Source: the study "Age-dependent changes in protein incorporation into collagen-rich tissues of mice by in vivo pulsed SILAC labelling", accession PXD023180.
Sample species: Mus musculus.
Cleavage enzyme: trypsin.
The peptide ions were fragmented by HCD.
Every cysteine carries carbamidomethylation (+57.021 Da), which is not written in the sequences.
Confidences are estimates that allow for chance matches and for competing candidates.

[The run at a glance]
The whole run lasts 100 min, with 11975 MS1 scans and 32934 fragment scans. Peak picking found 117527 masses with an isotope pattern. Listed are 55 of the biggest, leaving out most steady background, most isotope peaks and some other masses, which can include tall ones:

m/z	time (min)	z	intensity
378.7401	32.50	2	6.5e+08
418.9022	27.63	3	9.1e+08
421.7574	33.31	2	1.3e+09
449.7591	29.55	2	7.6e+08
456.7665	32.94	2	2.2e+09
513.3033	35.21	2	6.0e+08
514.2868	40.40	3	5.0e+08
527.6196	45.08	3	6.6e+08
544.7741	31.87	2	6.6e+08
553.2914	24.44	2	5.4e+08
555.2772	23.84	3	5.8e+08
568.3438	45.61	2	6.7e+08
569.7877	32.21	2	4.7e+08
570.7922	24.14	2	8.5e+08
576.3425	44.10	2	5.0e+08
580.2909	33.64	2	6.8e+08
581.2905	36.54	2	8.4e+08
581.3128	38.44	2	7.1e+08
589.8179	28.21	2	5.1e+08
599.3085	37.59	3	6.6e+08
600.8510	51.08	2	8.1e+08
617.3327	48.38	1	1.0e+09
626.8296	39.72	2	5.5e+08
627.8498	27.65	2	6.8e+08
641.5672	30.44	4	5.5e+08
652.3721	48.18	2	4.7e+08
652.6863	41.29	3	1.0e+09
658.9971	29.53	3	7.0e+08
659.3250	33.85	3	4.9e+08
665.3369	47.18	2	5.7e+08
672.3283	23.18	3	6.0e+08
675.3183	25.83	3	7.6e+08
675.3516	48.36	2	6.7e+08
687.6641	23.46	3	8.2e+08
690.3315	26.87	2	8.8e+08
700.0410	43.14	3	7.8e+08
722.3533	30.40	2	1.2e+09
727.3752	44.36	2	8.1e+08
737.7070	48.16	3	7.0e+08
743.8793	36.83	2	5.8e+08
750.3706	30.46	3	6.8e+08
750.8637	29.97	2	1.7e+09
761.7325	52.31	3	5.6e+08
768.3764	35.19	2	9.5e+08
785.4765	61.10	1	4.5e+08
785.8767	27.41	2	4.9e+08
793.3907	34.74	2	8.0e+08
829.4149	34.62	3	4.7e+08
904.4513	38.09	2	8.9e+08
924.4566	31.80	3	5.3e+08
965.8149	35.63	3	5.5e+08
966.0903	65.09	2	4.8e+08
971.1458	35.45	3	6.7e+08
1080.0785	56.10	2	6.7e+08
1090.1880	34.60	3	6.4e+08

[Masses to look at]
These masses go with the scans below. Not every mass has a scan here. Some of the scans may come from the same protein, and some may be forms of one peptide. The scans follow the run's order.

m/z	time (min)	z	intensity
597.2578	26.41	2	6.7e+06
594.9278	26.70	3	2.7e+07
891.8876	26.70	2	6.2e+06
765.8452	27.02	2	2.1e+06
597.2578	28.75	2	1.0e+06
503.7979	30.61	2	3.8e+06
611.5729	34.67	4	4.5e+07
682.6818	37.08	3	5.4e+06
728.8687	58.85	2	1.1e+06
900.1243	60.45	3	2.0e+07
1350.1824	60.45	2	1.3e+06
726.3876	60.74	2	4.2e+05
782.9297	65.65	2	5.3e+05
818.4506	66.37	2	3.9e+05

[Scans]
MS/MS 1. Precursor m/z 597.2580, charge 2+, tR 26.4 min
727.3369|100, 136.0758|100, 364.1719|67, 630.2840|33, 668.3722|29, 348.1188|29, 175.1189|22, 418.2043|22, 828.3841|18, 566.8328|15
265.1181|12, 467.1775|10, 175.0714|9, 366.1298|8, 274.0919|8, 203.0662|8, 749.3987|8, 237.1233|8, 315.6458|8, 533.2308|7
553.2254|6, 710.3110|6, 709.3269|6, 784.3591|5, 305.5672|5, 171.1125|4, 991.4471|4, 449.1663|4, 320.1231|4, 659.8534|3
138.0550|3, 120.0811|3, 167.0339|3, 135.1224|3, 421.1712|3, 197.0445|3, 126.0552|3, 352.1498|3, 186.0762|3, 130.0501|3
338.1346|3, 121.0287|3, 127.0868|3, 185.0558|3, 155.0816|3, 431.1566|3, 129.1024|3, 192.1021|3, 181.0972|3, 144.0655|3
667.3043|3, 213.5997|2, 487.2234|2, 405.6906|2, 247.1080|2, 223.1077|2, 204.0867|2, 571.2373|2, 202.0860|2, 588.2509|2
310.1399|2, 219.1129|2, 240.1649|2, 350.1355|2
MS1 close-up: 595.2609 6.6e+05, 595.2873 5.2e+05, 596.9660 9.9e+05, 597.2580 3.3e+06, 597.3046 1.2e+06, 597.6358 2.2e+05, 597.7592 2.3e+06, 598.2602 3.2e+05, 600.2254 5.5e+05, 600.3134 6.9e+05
Peak labels:
| m/z | ion |
|---|---|
| 175.1189 | y1+ |
| 418.2043 | y3+ |
| 533.2308 | y4+ |
| 630.2840 | y5+ |
| 315.6458 | y5++ |
| 727.3369 | y6+ |
| 364.1719 | y6++ |
| 828.3841 | y7+ |
| 991.4471 | y8+ |
| 203.0662 | b2+ |
| 366.1298 | b3+ |
| 467.1775 | b4+ |
| 709.3269 | y6-H2O+ |
| 710.3110 | y6-NH3+ |
| 405.6906 | y7-H2O++ |
| 487.2234 | y8-H2O++ |
| 185.0558 | b2-H2O+ |
| 348.1188 | b3-H2O+ |
| 449.1663 | b4-H2O+ |
| 175.0714 | a2+ |
| 338.1346 | a3+ |
| 588.2509 | parent-H2O++ |
| 237.1233 | int YT-CO |
| 247.1080 | int YT-H2O |
| 265.1181 | int YT |
| 310.1399 | int PPD |
| 352.1498 | int SYT |
| 553.2254 | int PPDQD |
| 136.0758 | imm Y |
Ranked matches:
  DSYTPPDQDR, probability 99%

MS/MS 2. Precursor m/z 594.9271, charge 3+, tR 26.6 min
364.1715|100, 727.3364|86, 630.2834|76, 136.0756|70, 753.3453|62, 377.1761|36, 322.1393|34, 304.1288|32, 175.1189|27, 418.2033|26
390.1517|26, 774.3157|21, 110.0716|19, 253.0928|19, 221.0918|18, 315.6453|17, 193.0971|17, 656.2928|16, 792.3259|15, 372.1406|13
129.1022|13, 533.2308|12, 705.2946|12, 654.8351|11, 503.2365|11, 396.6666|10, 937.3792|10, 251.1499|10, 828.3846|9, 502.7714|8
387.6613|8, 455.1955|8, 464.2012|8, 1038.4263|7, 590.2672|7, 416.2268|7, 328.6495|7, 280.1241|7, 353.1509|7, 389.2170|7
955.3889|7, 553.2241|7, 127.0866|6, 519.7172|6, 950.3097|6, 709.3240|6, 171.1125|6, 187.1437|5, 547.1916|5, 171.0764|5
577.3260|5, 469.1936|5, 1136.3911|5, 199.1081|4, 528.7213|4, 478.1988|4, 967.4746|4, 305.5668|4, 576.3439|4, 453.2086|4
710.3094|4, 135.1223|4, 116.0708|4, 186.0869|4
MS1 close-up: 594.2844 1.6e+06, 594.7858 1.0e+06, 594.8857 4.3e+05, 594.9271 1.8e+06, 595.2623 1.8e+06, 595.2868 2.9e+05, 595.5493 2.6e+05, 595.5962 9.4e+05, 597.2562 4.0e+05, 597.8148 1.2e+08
Against scan 1, the neutral mass is about 589.26 Da heavier. Recurring here: scan 1's y1+, y3+, y4+, y5+, y5++, y6+, y6++ and y7+. Moved by the same mass: that scan's b2+ to 792.3259 (b7+ here), b3+ to 955.3889 (b8+ here).
Peak labels:
| m/z | ion |
|---|---|
| 175.1189 | y1+ |
| 418.2033 | y3+ |
| 533.2308 | y4+ |
| 630.2834 | y5+ |
| 315.6453 | y5++ |
| 727.3364 | y6+ |
| 364.1715 | y6++ |
| 828.3846 | y7+ |
| 253.0928 | b2+ |
| 390.1517 | b3+ |
| 503.2365 | b4+ |
| 590.2672 | b5+ |
| 705.2946 | b6+ |
| 353.1509 | b6++ |
| 792.3259 | b7+ |
| 396.6666 | b7++ |
| 955.3889 | b8+ |
| 478.1988 | b8++ |
| 528.7213 | b9++ |
| 709.3240 | y6-H2O+ |
| 710.3094 | y6-NH3+ |
| 372.1406 | b3-H2O+ |
| 774.3157 | b7-H2O+ |
| 387.6613 | b7-H2O++ |
| 937.3792 | b8-H2O+ |
| 469.1936 | b8-H2O++ |
| 1038.4263 | b9-H2O+ |
| 519.7172 | b9-H2O++ |
| 171.1125 | int TP-CO |
| 199.1081 | int TP |
| 251.1499 | int HL |
| 453.2086 | int HLSD |
| 553.2241 | int PPDQD |
| 110.0716 | imm H |
| 136.0756 | imm Y |
Ranked matches:
  DHHLSDSYTPPDQDR, probability 99%

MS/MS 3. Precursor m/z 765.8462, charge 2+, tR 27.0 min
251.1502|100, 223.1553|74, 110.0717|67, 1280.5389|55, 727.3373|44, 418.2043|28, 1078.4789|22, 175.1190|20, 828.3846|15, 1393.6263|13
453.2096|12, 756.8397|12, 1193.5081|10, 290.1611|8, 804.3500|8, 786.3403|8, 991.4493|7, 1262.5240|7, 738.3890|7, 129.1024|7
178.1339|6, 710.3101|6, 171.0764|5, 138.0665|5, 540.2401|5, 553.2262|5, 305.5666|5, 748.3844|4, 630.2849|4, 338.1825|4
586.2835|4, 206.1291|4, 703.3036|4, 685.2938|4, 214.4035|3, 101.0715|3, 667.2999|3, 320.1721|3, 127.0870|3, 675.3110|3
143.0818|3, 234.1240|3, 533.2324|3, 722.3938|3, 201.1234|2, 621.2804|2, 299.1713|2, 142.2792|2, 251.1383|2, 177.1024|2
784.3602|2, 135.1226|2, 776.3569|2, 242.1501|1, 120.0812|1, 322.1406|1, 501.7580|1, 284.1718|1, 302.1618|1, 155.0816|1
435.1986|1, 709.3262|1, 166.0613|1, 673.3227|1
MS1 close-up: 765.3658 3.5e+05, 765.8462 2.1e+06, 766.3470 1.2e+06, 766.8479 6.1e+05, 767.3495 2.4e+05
Against scan 2, the neutral mass is about 252.08 Da lighter. The peaks in common include scan 2's y1+, y3+, y4+, y5+, y6+ and y7+. Shifted by that mass: that scan's b4+ to 251.1502 (b2+ here), b5+ to 338.1825 (b3+ here), b6+ to 453.2096 (b4+ here), b7+ to 540.2401 (b5+ here), b8+ to 703.3036 (b6+ here).
Peak labels:
| m/z | ion |
|---|---|
| 175.1190 | y1+ |
| 418.2043 | y3+ |
| 533.2324 | y4+ |
| 630.2849 | y5+ |
| 727.3373 | y6+ |
| 828.3846 | y7+ |
| 991.4493 | y8+ |
| 1078.4789 | y9+ |
| 1193.5081 | y10+ |
| 1280.5389 | y11+ |
| 1393.6263 | y12+ |
| 251.1502 | b2+ |
| 338.1825 | b3+ |
| 453.2096 | b4+ |
| 540.2401 | b5+ |
| 703.3036 | b6+ |
| 804.3500 | b7+ |
| 621.2804 | b11++ |
| 709.3262 | y6-H2O+ |
| 710.3101 | y6-NH3+ |
| 1262.5240 | y11-H2O+ |
| 320.1721 | b3-H2O+ |
| 435.1986 | b4-H2O+ |
| 685.2938 | b6-H2O+ |
| 786.3403 | b7-H2O+ |
| 223.1553 | a2+ |
| 675.3110 | a6+ |
| 776.3569 | a7+ |
| 756.8397 | parent-H2O++ |
| 201.1234 | int LS |
| 553.2262 | int PPDQD |
| 101.0715 | imm Q |
| 110.0717 | imm H |
Ranked matches:
  HLSDSYTPPDQDR, probability 99%

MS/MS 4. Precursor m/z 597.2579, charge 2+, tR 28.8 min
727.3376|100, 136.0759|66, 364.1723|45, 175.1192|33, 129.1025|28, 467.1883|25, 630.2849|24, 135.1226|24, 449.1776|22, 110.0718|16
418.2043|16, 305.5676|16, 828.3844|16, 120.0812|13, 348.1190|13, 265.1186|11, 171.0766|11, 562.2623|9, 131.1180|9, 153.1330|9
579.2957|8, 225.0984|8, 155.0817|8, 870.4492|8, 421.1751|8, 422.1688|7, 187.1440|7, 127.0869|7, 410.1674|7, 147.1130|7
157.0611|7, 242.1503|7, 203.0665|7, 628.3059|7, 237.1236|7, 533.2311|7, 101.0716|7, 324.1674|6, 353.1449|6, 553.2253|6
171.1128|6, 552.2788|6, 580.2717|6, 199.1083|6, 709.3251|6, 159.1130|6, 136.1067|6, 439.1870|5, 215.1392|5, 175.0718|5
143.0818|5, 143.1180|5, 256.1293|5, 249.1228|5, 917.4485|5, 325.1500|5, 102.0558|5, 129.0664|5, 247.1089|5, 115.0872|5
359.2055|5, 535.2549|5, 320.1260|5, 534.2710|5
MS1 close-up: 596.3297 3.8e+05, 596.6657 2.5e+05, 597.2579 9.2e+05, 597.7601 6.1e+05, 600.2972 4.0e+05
Same precursor as scan 1, but 2 min later. The peaks in common include scan 1's b2+, y1+, y3+, y4+, y5+, y6+, y6++ and y7+.
Peak labels:
| m/z | ion |
|---|---|
| 175.1192 | y1+ |
| 418.2043 | y3+ |
| 533.2311 | y4+ |
| 630.2849 | y5+ |
| 727.3376 | y6+ |
| 364.1723 | y6++ |
| 828.3844 | y7+ |
| 203.0665 | b2+ |
| 709.3251 | y6-H2O+ |
| 348.1190 | b3-H2O+ |
| 175.0718 | a2+ |
| 171.1128 | int TP-CO |
| 199.1083 | int TP |
| 237.1236 | int YT-CO |
| 247.1089 | int YT-H2O |
| 265.1186 | int YT |
| 553.2253 | int PPDQD |
| 101.0716 | imm Q |
| 136.0759 | imm Y |
Ranked matches:
  DSYTPPDQDR, probability 99%

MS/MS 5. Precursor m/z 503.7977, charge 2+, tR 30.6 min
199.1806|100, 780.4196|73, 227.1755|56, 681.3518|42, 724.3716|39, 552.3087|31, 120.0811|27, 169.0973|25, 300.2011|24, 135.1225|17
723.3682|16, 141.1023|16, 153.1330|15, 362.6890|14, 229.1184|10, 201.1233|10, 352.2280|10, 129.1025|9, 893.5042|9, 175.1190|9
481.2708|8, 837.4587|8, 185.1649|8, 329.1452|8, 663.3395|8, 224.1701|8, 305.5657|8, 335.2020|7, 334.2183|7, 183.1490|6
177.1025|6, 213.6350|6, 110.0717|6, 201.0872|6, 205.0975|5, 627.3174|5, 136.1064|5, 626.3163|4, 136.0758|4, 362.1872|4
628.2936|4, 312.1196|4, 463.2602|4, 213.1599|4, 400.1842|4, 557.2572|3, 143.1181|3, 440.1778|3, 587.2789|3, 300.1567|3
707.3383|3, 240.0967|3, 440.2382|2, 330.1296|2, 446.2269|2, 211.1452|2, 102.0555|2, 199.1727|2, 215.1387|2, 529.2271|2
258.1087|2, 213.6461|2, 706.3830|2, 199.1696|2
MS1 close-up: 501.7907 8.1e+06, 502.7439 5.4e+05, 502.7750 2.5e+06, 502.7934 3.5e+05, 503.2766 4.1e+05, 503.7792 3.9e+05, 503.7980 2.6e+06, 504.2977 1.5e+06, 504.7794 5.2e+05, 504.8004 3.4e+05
Peak labels:
| m/z | ion |
|---|---|
| 153.1330 | y1+ |
| 224.1701 | y2+ |
| 352.2280 | y3+ |
| 481.2708 | y4+ |
| 552.3087 | y5+ |
| 681.3518 | y6+ |
| 780.4196 | y7+ |
| 893.5042 | y8+ |
| 227.1755 | b2+ |
| 135.1225 | y1-H2O+ |
| 136.1064 | y1-NH3+ |
| 334.2183 | y3-H2O+ |
| 335.2020 | y3-NH3+ |
| 463.2602 | y4-H2O+ |
| 663.3395 | y6-H2O+ |
| 199.1806 | a2+ |
| 185.1649 | int LV-CO |
| 201.0872 | int EA |
| 201.1233 | int VE-CO |
| 213.1599 | int LV |
| 229.1184 | int VE |
| 240.0967 | int EQ-H2O |
| 258.1087 | int EQ |
| 300.1567 | int VEA |
| 312.1196 | int EAE-H2O |
| 329.1452 | int AEQ |
| 330.1296 | int EAE |
| 400.1842 | int AEQA |
| 102.0555 | imm E |
Ranked matches:
  LLVEAEQAK[Label:13C(6)], probability 99%

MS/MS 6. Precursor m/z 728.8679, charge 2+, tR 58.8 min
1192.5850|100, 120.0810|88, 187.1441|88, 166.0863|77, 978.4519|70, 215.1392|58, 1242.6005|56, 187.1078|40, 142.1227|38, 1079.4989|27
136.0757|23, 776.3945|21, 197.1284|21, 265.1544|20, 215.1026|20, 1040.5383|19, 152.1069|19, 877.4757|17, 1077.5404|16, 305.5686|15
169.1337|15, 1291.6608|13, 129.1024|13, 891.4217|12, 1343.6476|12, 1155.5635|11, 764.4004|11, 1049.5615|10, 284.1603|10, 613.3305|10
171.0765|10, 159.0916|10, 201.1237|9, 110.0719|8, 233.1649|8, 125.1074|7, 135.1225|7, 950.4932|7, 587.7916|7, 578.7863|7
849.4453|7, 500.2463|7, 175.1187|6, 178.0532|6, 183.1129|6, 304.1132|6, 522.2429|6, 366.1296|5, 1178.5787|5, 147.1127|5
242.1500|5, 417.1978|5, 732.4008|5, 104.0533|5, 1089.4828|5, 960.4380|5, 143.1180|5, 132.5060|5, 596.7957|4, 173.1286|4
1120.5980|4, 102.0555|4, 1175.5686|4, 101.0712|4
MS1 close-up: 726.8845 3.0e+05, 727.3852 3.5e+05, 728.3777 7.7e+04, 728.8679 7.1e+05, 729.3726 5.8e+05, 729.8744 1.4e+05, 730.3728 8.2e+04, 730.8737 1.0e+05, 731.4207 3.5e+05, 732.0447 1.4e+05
Peak labels:
| m/z | ion |
|---|---|
| 166.0863 | y1+ |
| 265.1544 | y2+ |
| 764.4004 | y6+ |
| 877.4757 | y7+ |
| 1040.5383 | y8+ |
| 1155.5635 | y9+ |
| 1242.6005 | y10+ |
| 1343.6476 | y11+ |
| 215.1392 | b2+ |
| 417.1978 | b4+ |
| 849.4453 | b7+ |
| 1192.5850 | b10+ |
| 596.7957 | b10++ |
| 1291.6608 | b11+ |
| 197.1284 | b2-H2O+ |
| 284.1603 | b3-H2O+ |
| 587.7916 | b10-H2O++ |
| 187.1441 | a2+ |
| 187.1078 | int VD-CO |
| 215.1026 | int VD |
| 304.1132 | int TSD |
| 366.1296 | int SDY |
| 500.2463 | int REVD |
| 102.0555 | imm E |
| 120.0810 | imm F |
| 136.0757 | imm Y |
Ranked matches:
  LTSDYLREVDVF, probability 99%

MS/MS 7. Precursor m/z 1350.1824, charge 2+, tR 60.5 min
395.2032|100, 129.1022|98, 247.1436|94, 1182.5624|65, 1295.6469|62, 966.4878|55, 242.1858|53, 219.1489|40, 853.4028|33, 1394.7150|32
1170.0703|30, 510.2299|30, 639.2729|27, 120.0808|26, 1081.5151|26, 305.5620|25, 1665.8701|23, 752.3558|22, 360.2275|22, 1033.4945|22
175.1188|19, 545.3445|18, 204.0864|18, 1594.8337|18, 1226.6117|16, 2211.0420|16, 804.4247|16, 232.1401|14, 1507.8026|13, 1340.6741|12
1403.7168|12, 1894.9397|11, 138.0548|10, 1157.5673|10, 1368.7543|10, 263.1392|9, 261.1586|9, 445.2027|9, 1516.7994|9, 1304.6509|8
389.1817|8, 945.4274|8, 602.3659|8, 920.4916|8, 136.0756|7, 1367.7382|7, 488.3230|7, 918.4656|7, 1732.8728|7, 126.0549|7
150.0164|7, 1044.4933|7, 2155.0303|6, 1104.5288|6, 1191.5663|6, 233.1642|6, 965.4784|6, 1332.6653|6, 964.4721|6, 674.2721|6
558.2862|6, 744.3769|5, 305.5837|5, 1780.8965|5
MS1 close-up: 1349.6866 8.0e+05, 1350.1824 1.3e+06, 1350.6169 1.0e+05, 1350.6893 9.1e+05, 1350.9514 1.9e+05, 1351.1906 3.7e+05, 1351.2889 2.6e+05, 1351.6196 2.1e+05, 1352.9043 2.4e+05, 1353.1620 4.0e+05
Peak labels:
| m/z | ion |
|---|---|
| 175.1188 | y1+ |
| 232.1401 | y2+ |
| 395.2032 | y3+ |
| 510.2299 | y4+ |
| 639.2729 | y5+ |
| 752.3558 | y6+ |
| 853.4028 | y7+ |
| 966.4878 | y8+ |
| 1081.5151 | y9+ |
| 1182.5624 | y10+ |
| 1295.6469 | y11+ |
| 1394.7150 | y12+ |
| 1507.8026 | y13+ |
| 1594.8337 | y14+ |
| 1665.8701 | y15+ |
| 1780.8965 | y16+ |
| 1894.9397 | y17+ |
| 2211.0420 | y21+ |
| 1170.0703 | y22++ |
| 1226.6117 | y23++ |
| 247.1436 | b2+ |
| 360.2275 | b3+ |
| 488.3230 | b4+ |
| 545.3445 | b5+ |
| 602.3659 | b6+ |
| 804.4247 | b8+ |
| 918.4656 | b9+ |
| 1033.4945 | b10+ |
| 1104.5288 | b11+ |
| 1191.5663 | b12+ |
| 1304.6509 | b13+ |
| 1403.7168 | b14+ |
| 1516.7994 | b15+ |
| 1732.8728 | b17+ |
| 219.1489 | a2+ |
| 1340.6741 | parent-H2O++ |
| 233.1642 | int FL-CO |
| 242.1858 | int LK |
| 261.1586 | int FL |
| 120.0808 | imm F |
| 136.0756 | imm Y |
Ranked matches:
  VFLKGGSDNDASLVITDLTLEDYGR picked at isotope +1, probability 99%

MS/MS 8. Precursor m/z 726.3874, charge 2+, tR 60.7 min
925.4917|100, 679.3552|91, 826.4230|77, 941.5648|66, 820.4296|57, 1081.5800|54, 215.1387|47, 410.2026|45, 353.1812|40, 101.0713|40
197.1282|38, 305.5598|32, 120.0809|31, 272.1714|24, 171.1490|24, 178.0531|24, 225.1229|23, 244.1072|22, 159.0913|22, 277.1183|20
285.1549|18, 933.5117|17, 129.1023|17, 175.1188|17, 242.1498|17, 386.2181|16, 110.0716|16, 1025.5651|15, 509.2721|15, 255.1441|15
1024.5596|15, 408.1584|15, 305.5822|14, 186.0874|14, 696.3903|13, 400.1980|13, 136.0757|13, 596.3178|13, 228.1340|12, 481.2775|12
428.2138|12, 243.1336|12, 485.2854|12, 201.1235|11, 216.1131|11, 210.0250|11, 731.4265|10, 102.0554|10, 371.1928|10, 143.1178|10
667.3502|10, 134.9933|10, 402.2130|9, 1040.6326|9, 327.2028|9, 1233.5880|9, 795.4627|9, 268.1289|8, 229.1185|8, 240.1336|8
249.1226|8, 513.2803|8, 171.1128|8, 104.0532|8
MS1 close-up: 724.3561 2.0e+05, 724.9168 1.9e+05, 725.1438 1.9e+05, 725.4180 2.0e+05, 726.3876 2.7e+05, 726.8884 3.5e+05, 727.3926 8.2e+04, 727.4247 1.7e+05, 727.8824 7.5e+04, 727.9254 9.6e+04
Peak labels:
| m/z | ion |
|---|---|
| 175.1188 | y1+ |
| 272.1714 | y2+ |
| 679.3552 | y5+ |
| 826.4230 | y6+ |
| 925.4917 | y7+ |
| 1024.5596 | y8+ |
| 1081.5800 | y9+ |
| 243.1336 | b2+ |
| 371.1928 | b3+ |
| 428.2138 | b4+ |
| 255.1441 | y2-NH3+ |
| 402.2130 | y3-NH3+ |
| 225.1229 | b2-H2O+ |
| 353.1812 | b3-H2O+ |
| 410.2026 | b4-H2O+ |
| 509.2721 | b5-H2O+ |
| 102.0554 | a1+ |
| 215.1387 | a2+ |
| 186.0874 | int QG |
| 242.1498 | int LQ |
| 285.1549 | int QGV |
| 101.0713 | imm Q |
| 120.0809 | imm F |
| 136.0757 | imm Y |
| 1025.5651 | y8+ isotope |
Ranked matches:
  ELQGVVFPYFPR, probability 99%

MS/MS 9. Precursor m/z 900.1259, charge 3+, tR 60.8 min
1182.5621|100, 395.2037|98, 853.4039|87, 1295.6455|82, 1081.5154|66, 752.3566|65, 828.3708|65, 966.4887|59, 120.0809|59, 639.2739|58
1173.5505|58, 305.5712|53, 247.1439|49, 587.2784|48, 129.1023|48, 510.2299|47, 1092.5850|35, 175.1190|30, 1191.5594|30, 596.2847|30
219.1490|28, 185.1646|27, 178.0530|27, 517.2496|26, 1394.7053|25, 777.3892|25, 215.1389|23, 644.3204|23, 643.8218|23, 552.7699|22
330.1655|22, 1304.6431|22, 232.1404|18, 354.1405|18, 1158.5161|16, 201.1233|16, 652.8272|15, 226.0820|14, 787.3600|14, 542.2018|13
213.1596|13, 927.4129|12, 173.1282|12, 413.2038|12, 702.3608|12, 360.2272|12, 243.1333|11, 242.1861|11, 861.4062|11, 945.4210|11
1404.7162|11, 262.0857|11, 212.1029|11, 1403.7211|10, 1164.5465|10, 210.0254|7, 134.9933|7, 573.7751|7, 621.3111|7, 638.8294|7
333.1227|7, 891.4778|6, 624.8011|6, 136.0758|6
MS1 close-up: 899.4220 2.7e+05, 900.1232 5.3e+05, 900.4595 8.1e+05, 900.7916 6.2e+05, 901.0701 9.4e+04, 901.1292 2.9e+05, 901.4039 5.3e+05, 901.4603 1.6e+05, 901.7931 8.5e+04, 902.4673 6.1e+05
Peak labels:
| m/z | ion |
|---|---|
| 175.1190 | y1+ |
| 232.1404 | y2+ |
| 395.2037 | y3+ |
| 510.2299 | y4+ |
| 639.2739 | y5+ |
| 752.3566 | y6+ |
| 853.4039 | y7+ |
| 966.4887 | y8+ |
| 1081.5154 | y9+ |
| 1182.5621 | y10+ |
| 1295.6455 | y11+ |
| 1394.7053 | y12+ |
| 247.1439 | b2+ |
| 360.2272 | b3+ |
| 517.2496 | b10++ |
| 552.7699 | b11++ |
| 1191.5594 | b12+ |
| 596.2847 | b12++ |
| 1304.6431 | b13+ |
| 652.8272 | b13++ |
| 1403.7211 | b14+ |
| 702.3608 | b14++ |
| 1164.5465 | y10-H2O+ |
| 1173.5505 | b12-H2O+ |
| 587.2784 | b12-H2O++ |
| 643.8218 | b13-H2O++ |
| 219.1490 | a2+ |
| 173.1282 | int SL-CO |
| 185.1646 | int LV-CO |
| 201.1233 | int SL |
| 213.1596 | int LV |
| 215.1389 | int IT |
| 242.1861 | int LK |
| 243.1333 | int LE |
| 330.1655 | int ITD |
| 120.0809 | imm F |
| 136.0758 | imm Y |
| 644.3204 | b13-H2O++ isotope |
| 1404.7162 | b14+ isotope |
Ranked matches:
  VFLKGGSDNDASLVITDLTLEDYGR, probability 99%

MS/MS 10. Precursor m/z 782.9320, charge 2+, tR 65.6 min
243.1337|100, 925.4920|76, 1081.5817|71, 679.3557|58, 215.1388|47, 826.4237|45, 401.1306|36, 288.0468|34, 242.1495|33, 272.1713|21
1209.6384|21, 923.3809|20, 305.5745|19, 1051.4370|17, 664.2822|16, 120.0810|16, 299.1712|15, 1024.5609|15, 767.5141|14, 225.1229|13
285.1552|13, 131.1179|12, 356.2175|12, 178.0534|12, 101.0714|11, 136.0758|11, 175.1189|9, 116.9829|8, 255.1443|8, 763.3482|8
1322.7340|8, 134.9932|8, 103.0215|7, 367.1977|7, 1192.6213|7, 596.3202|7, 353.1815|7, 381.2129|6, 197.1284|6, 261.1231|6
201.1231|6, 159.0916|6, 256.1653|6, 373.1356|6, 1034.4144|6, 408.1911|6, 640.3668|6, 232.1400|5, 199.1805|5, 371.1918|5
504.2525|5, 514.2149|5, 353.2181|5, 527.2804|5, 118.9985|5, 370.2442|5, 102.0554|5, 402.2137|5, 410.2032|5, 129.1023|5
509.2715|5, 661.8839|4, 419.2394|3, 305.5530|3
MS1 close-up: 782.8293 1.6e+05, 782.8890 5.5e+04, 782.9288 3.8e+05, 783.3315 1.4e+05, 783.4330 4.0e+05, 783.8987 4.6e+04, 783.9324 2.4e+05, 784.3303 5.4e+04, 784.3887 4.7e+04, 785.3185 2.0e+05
Against scan 8, this peptide measures about 113.09 Da heavier. Recurring here: scan 8's y1+, y2+, y5+, y6+, y7+, y8+ and y9+. Moved by the same mass: that scan's b2+ to 356.2175 (b3+ here).
Peak labels:
| m/z | ion |
|---|---|
| 175.1189 | y1+ |
| 272.1713 | y2+ |
| 419.2394 | y3+ |
| 679.3557 | y5+ |
| 826.4237 | y6+ |
| 925.4920 | y7+ |
| 1024.5609 | y8+ |
| 1081.5817 | y9+ |
| 1209.6384 | y10+ |
| 1322.7340 | y11+ |
| 243.1337 | b2+ |
| 356.2175 | b3+ |
| 640.3668 | b6+ |
| 255.1443 | y2-NH3+ |
| 402.2137 | y3-NH3+ |
| 1192.6213 | y10-NH3+ |
| 225.1229 | b2-H2O+ |
| 215.1388 | a2+ |
| 242.1495 | int LQ |
| 256.1653 | int GVV |
| 261.1231 | int PY |
| 285.1552 | int QGV |
| 299.1712 | int LQG |
| 353.1815 | int ELQ-H2O |
| 371.1918 | int ELQ |
| 408.1911 | int FPY |
| 101.0714 | imm Q |
| 102.0554 | imm E |
| 120.0810 | imm F |
| 136.0758 | imm Y |
Ranked matches:
  LELQGVVFPYFPR, probability 99%

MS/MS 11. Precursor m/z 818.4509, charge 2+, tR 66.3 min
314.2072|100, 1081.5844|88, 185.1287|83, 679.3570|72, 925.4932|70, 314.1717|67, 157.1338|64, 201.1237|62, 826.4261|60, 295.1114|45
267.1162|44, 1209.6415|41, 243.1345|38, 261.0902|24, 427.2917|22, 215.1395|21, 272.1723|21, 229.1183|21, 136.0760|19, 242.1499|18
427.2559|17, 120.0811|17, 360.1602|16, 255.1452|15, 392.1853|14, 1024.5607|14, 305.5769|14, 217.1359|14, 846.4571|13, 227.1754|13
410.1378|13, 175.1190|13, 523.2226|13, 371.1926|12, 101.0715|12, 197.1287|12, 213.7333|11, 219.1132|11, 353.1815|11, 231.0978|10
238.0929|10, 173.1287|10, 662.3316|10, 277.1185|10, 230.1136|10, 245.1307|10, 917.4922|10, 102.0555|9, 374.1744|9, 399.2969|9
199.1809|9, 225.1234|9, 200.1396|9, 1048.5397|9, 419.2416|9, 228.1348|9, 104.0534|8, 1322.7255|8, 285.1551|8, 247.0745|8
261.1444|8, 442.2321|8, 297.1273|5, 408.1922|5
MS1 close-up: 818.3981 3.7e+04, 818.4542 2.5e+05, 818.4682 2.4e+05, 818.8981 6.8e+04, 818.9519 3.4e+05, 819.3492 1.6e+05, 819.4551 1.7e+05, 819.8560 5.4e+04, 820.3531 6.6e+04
Against scan 10, this peptide measures about 71.04 Da heavier. Recurring here: that scan's y3+, y5+, y6+, y7+, y8+, y9+, y10+ and y11+. Moved by the same mass: that scan's b2+ to 314.1717 (b3+ here), b3+ to 427.2559 (b4+ here).
Peak labels:
| m/z | ion |
|---|---|
| 175.1190 | y1+ |
| 272.1723 | y2+ |
| 419.2416 | y3+ |
| 679.3570 | y5+ |
| 826.4261 | y6+ |
| 925.4932 | y7+ |
| 1024.5607 | y8+ |
| 1081.5844 | y9+ |
| 1209.6415 | y10+ |
| 1322.7255 | y11+ |
| 185.1287 | b2+ |
| 314.1717 | b3+ |
| 427.2559 | b4+ |
| 255.1452 | y2-NH3+ |
| 662.3316 | y5-NH3+ |
| 157.1338 | a2+ |
| 215.1395 | int LE-CO |
| 217.1359 | int FP-CO |
| 225.1234 | int LE-H2O |
| 242.1499 | int LQ |
| 243.1345 | int LE |
| 245.1307 | int FP |
| 285.1551 | int QGV |
| 353.1815 | int ELQ-H2O |
| 371.1926 | int ELQ |
| 408.1922 | int FPY |
| 101.0715 | imm Q |
| 102.0555 | imm E |
| 120.0811 | imm F |
| 136.0760 | imm Y |
Ranked matches:
  ALELQGVVFPYFPR, probability 99%

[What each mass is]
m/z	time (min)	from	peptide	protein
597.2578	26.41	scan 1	DSYTPPDQDR	Hapln1
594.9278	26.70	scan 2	DHHLSDSYTPPDQDR	Hapln1
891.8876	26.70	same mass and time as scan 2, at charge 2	DHHLSDSYTPPDQDR	Hapln1
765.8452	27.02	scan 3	HLSDSYTPPDQDR	Hapln1
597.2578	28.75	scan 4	DSYTPPDQDR	Hapln1
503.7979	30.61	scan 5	LLVEAEQAK[Label:13C(6)]	Hapln1
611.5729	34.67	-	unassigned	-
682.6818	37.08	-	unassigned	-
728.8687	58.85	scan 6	LTSDYLREVDVF	Hapln1
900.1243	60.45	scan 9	VFLKGGSDNDASLVITDLTLEDYGR	Hapln1
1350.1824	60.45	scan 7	VFLKGGSDNDASLVITDLTLEDYGR picked at isotope +1	Hapln1
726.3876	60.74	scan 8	ELQGVVFPYFPR	Hapln1
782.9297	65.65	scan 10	LELQGVVFPYFPR	Hapln1
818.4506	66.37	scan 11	ALELQGVVFPYFPR	Hapln1

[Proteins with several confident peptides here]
- Scans 1, 2, 3, 4, 5, 6, 7, 8, 9, 10 and 11: 9 peptides of Hyaluronan and proteoglycan link protein 1 (Hapln1, Q9QUP5). These scans cover residues 16-30, 42-50, 86-97, 114-138 and 155-168 of its 356 residues.